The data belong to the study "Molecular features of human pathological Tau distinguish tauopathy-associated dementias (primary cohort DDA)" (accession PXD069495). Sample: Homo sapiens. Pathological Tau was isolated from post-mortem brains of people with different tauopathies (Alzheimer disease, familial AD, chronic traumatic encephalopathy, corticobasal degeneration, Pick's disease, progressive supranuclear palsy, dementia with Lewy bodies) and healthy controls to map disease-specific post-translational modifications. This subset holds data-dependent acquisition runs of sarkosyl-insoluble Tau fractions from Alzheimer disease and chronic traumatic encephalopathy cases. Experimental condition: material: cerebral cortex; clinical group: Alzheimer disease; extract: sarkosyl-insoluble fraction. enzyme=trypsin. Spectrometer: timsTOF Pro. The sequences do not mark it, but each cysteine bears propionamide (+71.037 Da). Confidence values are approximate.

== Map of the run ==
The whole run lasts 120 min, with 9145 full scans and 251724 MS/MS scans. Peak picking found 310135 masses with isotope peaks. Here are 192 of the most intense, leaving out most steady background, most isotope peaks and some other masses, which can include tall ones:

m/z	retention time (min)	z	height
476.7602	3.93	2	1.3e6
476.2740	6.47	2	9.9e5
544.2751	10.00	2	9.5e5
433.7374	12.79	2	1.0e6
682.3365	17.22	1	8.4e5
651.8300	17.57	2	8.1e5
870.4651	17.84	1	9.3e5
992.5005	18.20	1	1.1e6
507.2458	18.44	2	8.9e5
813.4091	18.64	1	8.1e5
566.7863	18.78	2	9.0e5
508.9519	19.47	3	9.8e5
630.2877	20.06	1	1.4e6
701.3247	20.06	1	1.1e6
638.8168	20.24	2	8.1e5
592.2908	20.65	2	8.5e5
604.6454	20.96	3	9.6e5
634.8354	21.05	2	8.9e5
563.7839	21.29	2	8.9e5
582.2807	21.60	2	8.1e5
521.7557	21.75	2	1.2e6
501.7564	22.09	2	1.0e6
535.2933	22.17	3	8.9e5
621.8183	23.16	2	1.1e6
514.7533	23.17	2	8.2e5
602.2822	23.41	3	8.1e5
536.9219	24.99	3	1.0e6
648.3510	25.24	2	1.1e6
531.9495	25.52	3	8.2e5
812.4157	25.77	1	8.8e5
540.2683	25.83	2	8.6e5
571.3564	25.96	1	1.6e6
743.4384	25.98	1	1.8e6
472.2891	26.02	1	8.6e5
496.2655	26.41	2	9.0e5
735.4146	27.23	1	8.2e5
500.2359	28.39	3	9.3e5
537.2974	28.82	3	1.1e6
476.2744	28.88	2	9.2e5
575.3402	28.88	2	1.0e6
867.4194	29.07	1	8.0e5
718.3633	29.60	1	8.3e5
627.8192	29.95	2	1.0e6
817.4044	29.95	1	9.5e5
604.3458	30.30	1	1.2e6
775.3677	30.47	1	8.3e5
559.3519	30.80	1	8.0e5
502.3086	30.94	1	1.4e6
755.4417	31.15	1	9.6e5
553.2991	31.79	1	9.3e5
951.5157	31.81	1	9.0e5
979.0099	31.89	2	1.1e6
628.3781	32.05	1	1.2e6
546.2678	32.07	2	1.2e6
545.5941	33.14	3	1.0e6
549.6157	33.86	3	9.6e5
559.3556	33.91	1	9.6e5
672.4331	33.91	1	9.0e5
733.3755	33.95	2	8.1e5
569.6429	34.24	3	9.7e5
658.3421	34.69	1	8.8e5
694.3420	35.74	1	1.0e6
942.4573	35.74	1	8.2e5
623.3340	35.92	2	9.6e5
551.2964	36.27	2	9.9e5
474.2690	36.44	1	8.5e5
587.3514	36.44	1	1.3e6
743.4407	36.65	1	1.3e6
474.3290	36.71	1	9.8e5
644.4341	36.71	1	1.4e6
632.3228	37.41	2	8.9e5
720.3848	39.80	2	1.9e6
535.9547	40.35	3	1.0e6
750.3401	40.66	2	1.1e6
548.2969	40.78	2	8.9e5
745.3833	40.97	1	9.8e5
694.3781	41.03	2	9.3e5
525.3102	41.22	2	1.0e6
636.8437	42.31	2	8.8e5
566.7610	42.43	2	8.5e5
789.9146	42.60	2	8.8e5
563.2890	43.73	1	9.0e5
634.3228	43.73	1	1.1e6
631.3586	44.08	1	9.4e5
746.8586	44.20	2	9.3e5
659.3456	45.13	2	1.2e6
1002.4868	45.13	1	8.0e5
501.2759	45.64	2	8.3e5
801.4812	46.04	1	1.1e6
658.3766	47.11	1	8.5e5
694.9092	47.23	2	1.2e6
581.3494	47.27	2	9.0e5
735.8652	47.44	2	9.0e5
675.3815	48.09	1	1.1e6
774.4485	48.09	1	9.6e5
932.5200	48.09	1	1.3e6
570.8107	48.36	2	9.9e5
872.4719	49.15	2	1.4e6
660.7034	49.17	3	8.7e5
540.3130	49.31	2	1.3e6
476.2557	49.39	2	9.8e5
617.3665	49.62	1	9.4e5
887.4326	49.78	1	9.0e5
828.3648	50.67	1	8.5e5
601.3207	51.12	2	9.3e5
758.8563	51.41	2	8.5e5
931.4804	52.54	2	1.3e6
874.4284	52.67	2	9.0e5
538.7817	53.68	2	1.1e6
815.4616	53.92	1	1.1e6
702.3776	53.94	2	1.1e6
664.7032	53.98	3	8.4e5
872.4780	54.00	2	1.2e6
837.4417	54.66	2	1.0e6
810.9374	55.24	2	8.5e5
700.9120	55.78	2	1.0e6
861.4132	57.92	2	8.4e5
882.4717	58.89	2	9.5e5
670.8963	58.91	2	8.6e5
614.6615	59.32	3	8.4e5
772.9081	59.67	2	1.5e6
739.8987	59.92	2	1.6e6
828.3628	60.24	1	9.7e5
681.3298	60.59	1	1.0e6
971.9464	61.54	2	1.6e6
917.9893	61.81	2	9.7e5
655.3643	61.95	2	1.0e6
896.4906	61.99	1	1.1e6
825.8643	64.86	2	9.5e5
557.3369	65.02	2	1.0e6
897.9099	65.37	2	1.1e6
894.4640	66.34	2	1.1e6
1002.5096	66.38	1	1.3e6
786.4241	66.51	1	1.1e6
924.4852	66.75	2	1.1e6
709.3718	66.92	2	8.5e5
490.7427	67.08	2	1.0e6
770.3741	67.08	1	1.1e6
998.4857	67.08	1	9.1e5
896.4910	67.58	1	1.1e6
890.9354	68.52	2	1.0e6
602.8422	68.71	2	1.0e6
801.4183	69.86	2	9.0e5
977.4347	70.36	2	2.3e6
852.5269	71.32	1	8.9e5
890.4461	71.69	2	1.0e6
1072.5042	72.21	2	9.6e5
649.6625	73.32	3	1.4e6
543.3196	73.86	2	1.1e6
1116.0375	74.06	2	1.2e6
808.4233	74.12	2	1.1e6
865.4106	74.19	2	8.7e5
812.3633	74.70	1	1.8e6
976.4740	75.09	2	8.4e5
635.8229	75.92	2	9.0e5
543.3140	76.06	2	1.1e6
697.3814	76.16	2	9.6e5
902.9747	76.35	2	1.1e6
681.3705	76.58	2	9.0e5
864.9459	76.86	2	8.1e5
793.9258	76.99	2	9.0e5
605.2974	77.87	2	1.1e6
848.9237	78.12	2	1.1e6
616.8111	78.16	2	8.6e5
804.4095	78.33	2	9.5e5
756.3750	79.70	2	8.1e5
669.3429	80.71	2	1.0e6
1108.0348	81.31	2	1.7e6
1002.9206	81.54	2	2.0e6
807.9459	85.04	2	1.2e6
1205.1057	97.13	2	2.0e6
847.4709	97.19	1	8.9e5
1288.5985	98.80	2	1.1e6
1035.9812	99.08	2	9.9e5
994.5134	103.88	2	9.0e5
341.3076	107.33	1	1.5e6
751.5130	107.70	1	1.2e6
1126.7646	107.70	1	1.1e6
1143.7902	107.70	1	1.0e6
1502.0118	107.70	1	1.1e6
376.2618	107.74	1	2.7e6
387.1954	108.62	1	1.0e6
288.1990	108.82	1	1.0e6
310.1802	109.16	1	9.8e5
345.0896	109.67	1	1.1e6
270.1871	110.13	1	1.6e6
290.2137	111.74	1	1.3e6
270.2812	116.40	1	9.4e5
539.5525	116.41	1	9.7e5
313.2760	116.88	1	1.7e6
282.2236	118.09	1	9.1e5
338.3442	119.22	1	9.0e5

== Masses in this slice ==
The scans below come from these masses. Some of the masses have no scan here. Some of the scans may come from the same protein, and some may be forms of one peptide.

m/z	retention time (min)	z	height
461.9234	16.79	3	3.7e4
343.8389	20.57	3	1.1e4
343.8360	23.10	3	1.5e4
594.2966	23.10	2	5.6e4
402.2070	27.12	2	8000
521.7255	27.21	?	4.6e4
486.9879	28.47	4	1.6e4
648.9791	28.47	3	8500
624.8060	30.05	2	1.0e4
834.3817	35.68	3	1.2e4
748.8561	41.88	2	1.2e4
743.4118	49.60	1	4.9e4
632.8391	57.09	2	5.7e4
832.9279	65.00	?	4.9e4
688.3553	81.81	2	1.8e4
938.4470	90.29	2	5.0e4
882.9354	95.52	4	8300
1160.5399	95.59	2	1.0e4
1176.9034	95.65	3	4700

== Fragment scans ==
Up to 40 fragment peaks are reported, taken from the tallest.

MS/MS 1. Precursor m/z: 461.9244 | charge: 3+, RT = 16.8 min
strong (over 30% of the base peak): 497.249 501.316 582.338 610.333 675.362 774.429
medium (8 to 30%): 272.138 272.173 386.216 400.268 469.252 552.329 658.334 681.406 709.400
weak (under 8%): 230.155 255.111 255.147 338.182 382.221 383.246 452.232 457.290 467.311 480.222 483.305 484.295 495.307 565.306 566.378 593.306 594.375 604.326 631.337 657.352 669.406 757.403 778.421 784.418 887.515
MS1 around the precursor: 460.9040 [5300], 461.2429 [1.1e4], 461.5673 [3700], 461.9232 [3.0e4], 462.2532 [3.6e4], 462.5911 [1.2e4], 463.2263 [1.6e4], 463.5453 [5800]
Leading candidate: DRPQIVCTKPR
Conf.: 0.99
Not ruled out: none found
Annotated peaks: b2-NH3 at 255.111, y2-NH3 at 255.147, b2 at 272.138, y2 at 272.173, y5(2+) at 338.182, RPQ internal at 382.221, y3-NH3 at 383.246, y3 at 400.268, a4 at 469.252, b4-NH3 at 480.222, y4-H2O at 483.305, y4-NH3 at 484.295, RPQI internal at 495.307, b4 at 497.249, y4 at 501.316, a5 at 582.338, b5-NH3 at 593.306, b5 at 610.333, y5-H2O at 657.352, y5-NH3 at 658.334, y5 at 675.362, a6 at 681.406, b6 at 709.400, y6-NH3 at 757.403, y6 at 774.429, y7 at 887.515

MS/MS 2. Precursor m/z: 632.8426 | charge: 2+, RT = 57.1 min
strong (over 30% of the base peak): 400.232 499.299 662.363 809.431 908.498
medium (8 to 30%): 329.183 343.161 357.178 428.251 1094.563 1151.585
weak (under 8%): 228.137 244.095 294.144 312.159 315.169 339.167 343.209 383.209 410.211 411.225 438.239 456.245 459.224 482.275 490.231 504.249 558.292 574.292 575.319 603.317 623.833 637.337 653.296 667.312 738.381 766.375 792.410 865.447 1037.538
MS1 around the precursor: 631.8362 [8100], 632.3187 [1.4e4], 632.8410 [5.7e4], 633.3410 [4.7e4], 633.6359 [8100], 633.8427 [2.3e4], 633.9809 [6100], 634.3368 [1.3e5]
Leading candidate: LGGEVFYVGPAR
Conf.: 0.99
Not ruled out: none found
Annotated peaks: b3 at 228.137, GGE internal at 244.095, a4 at 329.183, b4-H2O at 339.167, GGEV internal at 343.161, y3 at 343.209, b4 at 357.178, y4 at 400.232, a5 at 428.251, b5-H2O at 438.239, b5 at 456.245, y5-NH3 at 482.275, y5 at 499.299, a6 at 575.319, b6 at 603.317, precursor-H2O(2+) at 623.833, y6 at 662.363, a7 at 738.381, b7 at 766.375, y7-NH3 at 792.410, y7 at 809.431, b8 at 865.447, y8 at 908.498, y9 at 1037.538, y10 at 1094.563, y11 at 1151.585

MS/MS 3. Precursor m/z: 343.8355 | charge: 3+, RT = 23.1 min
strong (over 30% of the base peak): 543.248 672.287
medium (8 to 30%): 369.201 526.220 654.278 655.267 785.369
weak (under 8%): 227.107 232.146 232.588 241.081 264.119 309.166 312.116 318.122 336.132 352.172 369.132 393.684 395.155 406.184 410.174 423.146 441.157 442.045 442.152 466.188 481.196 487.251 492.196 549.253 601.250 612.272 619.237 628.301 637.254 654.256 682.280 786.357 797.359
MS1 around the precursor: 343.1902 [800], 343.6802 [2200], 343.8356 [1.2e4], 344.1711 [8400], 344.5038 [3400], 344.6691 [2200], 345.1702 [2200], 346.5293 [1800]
Leading candidate: PFIECHGR
Conf.: 0.98
Not ruled out: none found
Annotated peaks: y3-NH3 at 352.172, CHG internal at 369.132, y3 at 369.201, ECH-H2O internal at 423.146, ECH internal at 441.157, b4 at 487.251, y4-NH3 at 526.220, y4 at 543.248, y5-H2O at 654.278, y5-NH3 at 655.267, y5 at 672.287, y6 at 785.369

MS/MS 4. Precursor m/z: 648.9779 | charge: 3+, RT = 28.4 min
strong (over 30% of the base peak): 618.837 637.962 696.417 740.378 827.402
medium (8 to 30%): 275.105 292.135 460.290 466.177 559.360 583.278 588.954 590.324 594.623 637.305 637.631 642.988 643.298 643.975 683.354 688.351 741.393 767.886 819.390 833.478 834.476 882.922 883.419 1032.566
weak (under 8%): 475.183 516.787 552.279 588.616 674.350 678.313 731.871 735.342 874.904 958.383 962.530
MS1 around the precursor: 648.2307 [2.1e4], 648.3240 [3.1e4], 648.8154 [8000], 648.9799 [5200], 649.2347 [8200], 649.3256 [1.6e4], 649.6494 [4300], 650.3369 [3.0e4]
Leading candidate: YQCNEGFAQHHVATIR
Conf.: 0.99
Not ruled out: none found
Annotated peaks: b2-NH3 at 275.105, y4 at 460.290, b3 at 466.177, y9(2+) at 516.787, y5 at 559.360, y10(2+) at 590.324, y15(3+) at 594.623, y11(2+) at 618.837, precursor-NH3(3+) at 643.298, y12-H2O(2+) at 674.350, y12(2+) at 683.354, y6 at 696.417, y13-NH3(2+) at 731.871, y13(2+) at 740.378, y14(2+) at 827.402, y7 at 833.478, y15-NH3(2+) at 882.922, y15-NH3(2+) isotope at 883.419, y9 at 1032.566

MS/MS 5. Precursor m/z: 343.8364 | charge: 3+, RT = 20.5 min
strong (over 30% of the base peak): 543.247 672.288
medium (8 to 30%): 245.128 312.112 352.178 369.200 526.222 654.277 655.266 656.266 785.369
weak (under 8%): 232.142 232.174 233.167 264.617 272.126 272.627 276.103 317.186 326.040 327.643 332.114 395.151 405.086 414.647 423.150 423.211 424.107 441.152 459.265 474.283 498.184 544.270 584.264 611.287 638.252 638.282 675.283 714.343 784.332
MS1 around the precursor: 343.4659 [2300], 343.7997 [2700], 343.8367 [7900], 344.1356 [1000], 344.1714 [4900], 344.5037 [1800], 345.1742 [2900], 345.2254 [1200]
The same precursor as scan 3, but 3 min earlier. The peaks in common include that scan's y3, y4, y5 and y6.
Leading candidate: PFIECHGR
Conf.: 0.98
Not ruled out: none found
Annotated peaks: y2 at 232.142, b2 at 245.128, y4(2+) at 272.126, CH internal at 312.112, y5-H2O(2+) at 327.643, y3-NH3 at 352.178, y3 at 369.200, ECH internal at 441.152, y4-NH3 at 526.222, y4 at 543.247, y5-H2O at 654.277, y5-NH3 at 655.266, y5 at 672.288, y6 at 785.369

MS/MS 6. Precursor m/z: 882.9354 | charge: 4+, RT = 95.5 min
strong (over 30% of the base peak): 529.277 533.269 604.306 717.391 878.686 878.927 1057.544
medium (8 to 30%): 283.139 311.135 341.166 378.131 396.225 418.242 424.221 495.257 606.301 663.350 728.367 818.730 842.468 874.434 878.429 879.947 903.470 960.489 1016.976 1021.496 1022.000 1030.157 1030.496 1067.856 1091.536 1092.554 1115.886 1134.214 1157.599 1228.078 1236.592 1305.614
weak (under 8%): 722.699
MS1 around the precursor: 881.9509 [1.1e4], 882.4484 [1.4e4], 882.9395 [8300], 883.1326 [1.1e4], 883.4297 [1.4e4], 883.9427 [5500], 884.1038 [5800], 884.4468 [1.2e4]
Leading candidate: QGAALASVGQLHLAWHEGLDQCDPGWLADGSVR
Conf.: 0.90
Not ruled out: none found
Annotated peaks: b4-NH3 at 311.135, y4 at 418.242, b5-NH3 at 424.221, b6-NH3 at 495.257, y10(2+) at 529.277, y5 at 533.269, y6 at 604.306, y7 at 717.391, b21(3+) at 728.367, precursor-H2O(4+) at 878.429, precursor-H2O(4+) isotope at 878.686, y8 at 903.470, y9 at 960.489, y28(3+) at 1030.157, y28(3+) isotope at 1030.496, y10 at 1057.544, y29(3+) at 1067.856, y30(3+) at 1091.536, y32(3+) at 1134.214, b23-NH3(2+) at 1228.078, b23(2+) at 1236.592

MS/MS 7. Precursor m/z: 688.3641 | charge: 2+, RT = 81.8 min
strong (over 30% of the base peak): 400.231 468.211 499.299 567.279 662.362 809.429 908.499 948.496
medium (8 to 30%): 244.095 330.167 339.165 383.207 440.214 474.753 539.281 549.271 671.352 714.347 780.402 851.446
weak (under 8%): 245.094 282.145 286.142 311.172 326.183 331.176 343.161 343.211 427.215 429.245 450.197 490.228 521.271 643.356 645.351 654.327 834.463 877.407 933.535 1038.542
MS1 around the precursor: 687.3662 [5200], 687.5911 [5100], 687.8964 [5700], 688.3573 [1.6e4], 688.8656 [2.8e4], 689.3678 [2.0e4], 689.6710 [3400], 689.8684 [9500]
Leading candidate: (-18.01)-ELGGEVFYVGPAR
Conf.: 0.40
Not ruled out: none found
Annotated peaks: GGE internal at 244.095, b3 at 282.145, GEV internal at 286.142, a4 at 311.172, y3-NH3 at 326.183, b4 at 339.165, GGEV internal at 343.161, y3 at 343.211, y4-NH3 at 383.207, y4 at 400.231, a5 at 440.214, b5-H2O at 450.197, b5 at 468.211, y5 at 499.299, a6 at 539.281, b6-H2O at 549.271, b6 at 567.279, y6 at 662.362, b7 at 714.347, y7 at 809.429, b8 at 877.407, y8 at 908.499

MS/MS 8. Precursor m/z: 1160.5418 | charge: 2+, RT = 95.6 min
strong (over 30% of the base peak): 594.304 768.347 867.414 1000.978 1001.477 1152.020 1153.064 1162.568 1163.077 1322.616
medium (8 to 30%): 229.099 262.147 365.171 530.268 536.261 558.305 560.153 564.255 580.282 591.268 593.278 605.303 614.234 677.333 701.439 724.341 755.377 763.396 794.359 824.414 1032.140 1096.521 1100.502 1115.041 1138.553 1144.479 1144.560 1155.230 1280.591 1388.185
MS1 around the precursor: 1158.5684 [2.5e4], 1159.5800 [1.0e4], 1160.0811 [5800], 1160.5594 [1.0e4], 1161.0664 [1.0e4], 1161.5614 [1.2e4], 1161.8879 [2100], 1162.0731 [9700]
Leading candidate: STMPFLFCNINNVCNFASR
Conf.: 0.99
Not ruled out: none found
Annotated peaks: y2 at 262.147, b5 at 564.255, y5 at 594.304, b6 at 677.333, y6 at 768.347, b7 at 824.414, y7 at 867.414, y16(2+) at 1000.978, y16(2+) isotope at 1001.477, precursor-NH3(2+) at 1152.020, y11 at 1322.616

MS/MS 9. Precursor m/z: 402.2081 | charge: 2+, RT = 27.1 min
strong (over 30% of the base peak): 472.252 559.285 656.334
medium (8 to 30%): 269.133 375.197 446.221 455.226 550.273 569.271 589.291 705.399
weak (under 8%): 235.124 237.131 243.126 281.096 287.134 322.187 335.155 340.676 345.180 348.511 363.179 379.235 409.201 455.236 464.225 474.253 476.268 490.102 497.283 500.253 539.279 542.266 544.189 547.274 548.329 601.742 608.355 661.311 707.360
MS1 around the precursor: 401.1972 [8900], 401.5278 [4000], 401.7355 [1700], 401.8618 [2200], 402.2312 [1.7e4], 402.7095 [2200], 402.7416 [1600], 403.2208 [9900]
Leading candidate: FPSPAER
Conf.: 0.99
Not ruled out: none found
Annotated peaks: y2-NH3 at 287.134, y3 at 375.197, y4-NH3 at 455.226, y4 at 472.252, b5 at 500.253, y5-NH3 at 542.266, y5 at 559.285, y6 at 656.334

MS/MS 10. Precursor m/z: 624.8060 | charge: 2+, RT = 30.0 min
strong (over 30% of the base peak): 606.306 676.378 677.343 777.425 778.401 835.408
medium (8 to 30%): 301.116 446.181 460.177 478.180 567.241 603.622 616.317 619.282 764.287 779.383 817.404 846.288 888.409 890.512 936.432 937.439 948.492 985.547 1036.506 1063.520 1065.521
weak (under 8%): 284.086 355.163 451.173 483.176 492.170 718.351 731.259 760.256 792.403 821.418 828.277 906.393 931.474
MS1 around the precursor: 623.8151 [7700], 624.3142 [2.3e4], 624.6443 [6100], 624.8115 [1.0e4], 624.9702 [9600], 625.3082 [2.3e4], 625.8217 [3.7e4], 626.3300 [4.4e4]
Leading candidate: GQDLGTAGSCLR
Conf.: 0.99
Not ruled out: none found
Annotated peaks: b3-NH3 at 284.086, b3 at 301.116, y5 at 606.306, y6 at 677.343, y7 at 778.401, y8-H2O at 817.404, y8 at 835.408, y9-NH3 at 931.474, y9 at 948.492, y10 at 1063.520

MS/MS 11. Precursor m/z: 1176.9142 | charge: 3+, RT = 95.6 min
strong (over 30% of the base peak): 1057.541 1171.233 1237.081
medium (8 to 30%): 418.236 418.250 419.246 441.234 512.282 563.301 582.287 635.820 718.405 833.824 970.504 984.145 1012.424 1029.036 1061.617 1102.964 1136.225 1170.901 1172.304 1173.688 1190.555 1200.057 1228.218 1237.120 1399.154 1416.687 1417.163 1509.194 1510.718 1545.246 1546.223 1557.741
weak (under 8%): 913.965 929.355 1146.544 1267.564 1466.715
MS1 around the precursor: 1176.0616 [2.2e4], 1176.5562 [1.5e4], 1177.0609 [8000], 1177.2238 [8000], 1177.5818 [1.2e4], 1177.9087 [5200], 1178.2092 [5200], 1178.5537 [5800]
Leading candidate: QGAALASVGQLHLAWHEGLDQCDPGWLADGSVR
Conf.: 0.60
Not ruled out: none found
Annotated peaks: y4 at 418.236, b6 at 512.282, b7-NH3 at 582.287, b18(2+) at 913.965, b19(2+) at 970.504, y10 at 1057.541, precursor-H2O(3+) at 1170.901, precursor-NH3(3+) at 1171.233, y27(2+) at 1509.194

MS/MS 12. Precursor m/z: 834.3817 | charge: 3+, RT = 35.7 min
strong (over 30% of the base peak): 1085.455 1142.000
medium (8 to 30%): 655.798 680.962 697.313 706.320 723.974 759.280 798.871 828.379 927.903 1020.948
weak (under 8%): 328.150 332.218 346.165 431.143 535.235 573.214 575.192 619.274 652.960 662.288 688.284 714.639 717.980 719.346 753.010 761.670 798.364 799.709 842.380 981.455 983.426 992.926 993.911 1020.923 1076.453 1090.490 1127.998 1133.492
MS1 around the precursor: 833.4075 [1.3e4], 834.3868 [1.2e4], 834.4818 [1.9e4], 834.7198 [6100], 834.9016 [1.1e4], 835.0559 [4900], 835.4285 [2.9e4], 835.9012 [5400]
Leading candidate: AHHPTSQHGDLETPSSGDEGEILS
Conf.: 0.90
Not ruled out: none found
Annotated peaks: b3-H2O at 328.150, y3 at 332.218, b3 at 346.165, DEGE internal at 431.143, PSSGDE internal at 573.214, b12(2+) at 655.798, b13-H2O(2+) at 697.313, b13(2+) at 706.320, b15(2+) at 798.364, precursor-H2O(3+) at 828.379, b18(2+) at 927.903, b19-H2O(2+) at 983.426, b21-H2O(2+) at 1076.453, b21(2+) at 1085.455, y11 at 1090.490, b22-NH3(2+) at 1133.492, b22(2+) at 1142.000

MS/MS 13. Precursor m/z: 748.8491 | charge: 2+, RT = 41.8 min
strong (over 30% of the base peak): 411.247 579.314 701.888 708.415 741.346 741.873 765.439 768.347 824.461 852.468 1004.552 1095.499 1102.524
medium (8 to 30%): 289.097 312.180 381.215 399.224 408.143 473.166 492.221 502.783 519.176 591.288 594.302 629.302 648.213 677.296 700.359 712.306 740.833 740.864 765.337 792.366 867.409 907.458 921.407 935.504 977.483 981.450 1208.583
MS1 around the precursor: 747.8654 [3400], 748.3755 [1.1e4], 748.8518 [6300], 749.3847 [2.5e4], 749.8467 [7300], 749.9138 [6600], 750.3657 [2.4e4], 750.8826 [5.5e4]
Compared with scan 8, this peptide measures about 823.39 Da lighter. The peaks in common include scan 8's y5, y6 and y7.
Leading candidate: CNINNVCNFASR
Conf.: 0.99
Not ruled out: none found
Annotated peaks: b2 at 289.097, y5 at 594.302, b6-NH3 at 712.306, y6 at 768.347, y7 at 867.409, y8 at 981.450, y9 at 1095.499, y10 at 1208.583

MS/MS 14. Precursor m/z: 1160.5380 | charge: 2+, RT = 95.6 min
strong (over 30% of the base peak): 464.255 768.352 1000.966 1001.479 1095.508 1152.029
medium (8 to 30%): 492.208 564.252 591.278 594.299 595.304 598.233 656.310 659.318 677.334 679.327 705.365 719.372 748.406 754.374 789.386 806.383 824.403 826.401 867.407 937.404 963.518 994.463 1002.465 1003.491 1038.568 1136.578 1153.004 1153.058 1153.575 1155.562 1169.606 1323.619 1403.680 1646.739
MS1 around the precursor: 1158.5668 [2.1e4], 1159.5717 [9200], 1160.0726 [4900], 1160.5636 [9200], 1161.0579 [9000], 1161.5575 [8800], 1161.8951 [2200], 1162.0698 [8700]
Same precursor as scan 8 and at about the same time. Recurring here: that scan's b5, b6, b7, y5, y6, y7 and y16(2+).
Leading candidate: STMPFLFCNINNVCNFASR
Conf.: 0.90
Not ruled out: none found
Annotated peaks: b5 at 564.252, y5 at 594.299, b6-H2O at 659.318, b6 at 677.334, PFLFC internal at 679.327, y6 at 768.352, b7-H2O at 806.383, b7 at 824.403, y7 at 867.407, y16(2+) at 1000.966, y9 at 1095.508, precursor-NH3(2+) at 1152.029

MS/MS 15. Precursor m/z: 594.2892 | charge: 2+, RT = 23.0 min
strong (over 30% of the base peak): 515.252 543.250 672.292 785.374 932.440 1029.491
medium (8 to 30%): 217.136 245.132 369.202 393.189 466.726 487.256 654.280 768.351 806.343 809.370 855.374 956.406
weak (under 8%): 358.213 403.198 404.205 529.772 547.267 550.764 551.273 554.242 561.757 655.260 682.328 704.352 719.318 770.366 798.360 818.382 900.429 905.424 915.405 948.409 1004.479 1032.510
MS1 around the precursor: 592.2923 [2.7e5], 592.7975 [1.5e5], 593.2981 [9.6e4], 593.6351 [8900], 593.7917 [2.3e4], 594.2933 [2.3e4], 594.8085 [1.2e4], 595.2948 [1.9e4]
Compared with scan 5, the neutral mass is about 158.08 Da heavier. Shared peaks include that scan's y3, y4, y5 and y6. Moved by the same mass: scan 5's b2 to 403.198 (b4 here).
Leading candidate: SAPFIECHGR
Conf.: 0.55
Not ruled out: ASPFLECHGR - 0.40
More than one sequence is compatible with the scan.
Annotated peaks (best match): PFI internal at 358.213, y3 at 369.202, y6(2+) at 393.189, b4 at 403.198, y7(2+) at 466.726, PFIE internal at 487.256, y8(2+) at 515.252, y4 at 543.250, y9(2+) at 550.764, IECH internal at 554.242, y5-H2O at 654.280, y5-NH3 at 655.260, y5 at 672.292, y6-NH3 at 768.351, y6 at 785.374, PFIECH internal at 798.360, y7-NH3 at 915.405, y7 at 932.440, y8 at 1029.491

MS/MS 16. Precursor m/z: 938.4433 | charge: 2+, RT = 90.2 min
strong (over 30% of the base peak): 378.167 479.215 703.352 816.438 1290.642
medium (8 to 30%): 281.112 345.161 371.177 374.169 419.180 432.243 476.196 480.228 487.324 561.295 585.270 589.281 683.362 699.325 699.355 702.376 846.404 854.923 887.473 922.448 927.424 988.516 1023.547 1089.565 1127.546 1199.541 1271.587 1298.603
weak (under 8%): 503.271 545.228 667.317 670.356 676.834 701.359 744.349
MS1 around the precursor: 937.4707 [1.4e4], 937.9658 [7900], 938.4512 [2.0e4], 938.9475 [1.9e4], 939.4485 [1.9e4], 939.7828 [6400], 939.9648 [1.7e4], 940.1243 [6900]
Leading candidate: ELEPTLEEEEVVTPDF
Conf.: 0.90
Not ruled out: none found
Annotated peaks: y2 at 281.112, y3 at 378.167, y4 at 479.215, b6 at 683.362, PTLEEE internal at 699.325, b10 at 1199.541, b11 at 1298.603

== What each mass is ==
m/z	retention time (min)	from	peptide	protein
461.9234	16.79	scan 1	DRPQIVCTKPR	NCAN
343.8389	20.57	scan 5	PFIECHGR	COL4A1 (or a close relative)
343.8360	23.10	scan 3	PFIECHGR	COL4A1 (or a close relative)
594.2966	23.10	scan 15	SAPFIECHGR (uncertain)	COL4A1 (or a close relative), if the peptide is right
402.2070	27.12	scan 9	FPSPAER	NCAN
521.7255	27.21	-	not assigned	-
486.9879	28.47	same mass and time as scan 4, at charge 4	YQCNEGFAQHHVATIR	NCAN
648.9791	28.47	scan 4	YQCNEGFAQHHVATIR	NCAN
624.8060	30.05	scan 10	GQDLGTAGSCLR	COL4A1 (or a close relative)
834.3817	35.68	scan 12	AHHPTSQHGDLETPSSGDEGEILS	NCAN
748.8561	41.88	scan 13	CNINNVCNFASR	COL4A1 (or a close relative)
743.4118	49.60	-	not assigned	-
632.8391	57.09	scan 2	LGGEVFYVGPAR	NCAN
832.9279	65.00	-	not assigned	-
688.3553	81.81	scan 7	(-18.01)-ELGGEVFYVGPAR (only a guess)	NCAN, if the peptide is right
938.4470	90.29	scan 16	ELEPTLEEEEVVTPDF	NCAN
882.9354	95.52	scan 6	QGAALASVGQLHLAWHEGLDQCDPGWLADGSVR	NCAN
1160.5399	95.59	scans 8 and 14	STMPFLFCNINNVCNFASR	COL4A1
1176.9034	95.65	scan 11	QGAALASVGQLHLAWHEGLDQCDPGWLADGSVR (uncertain)	NCAN, if the peptide is right

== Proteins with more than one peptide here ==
- Scans 1, 2, 4, 6, 9, 12 and 16: 7 peptides of Neurocan core protein (NCAN, O14594). These scans cover residues 258-269, 283-315, 344-350, 358-381, 389-404, 1242-1257 and 1265-1275 of its 1321 residues. Scans 7 and 11 may belong here too.
- Scans 3, 5, 8, 10, 13 and 14: 4 peptides of Collagen alpha-1(IV) chain (COL4A1, P02462). These scans cover residues 1484-1495, 1498-1516 and 1612-1619 of its 1669 residues. 3 of the peptides could also come from a close relative. Scan 15 may belong here too.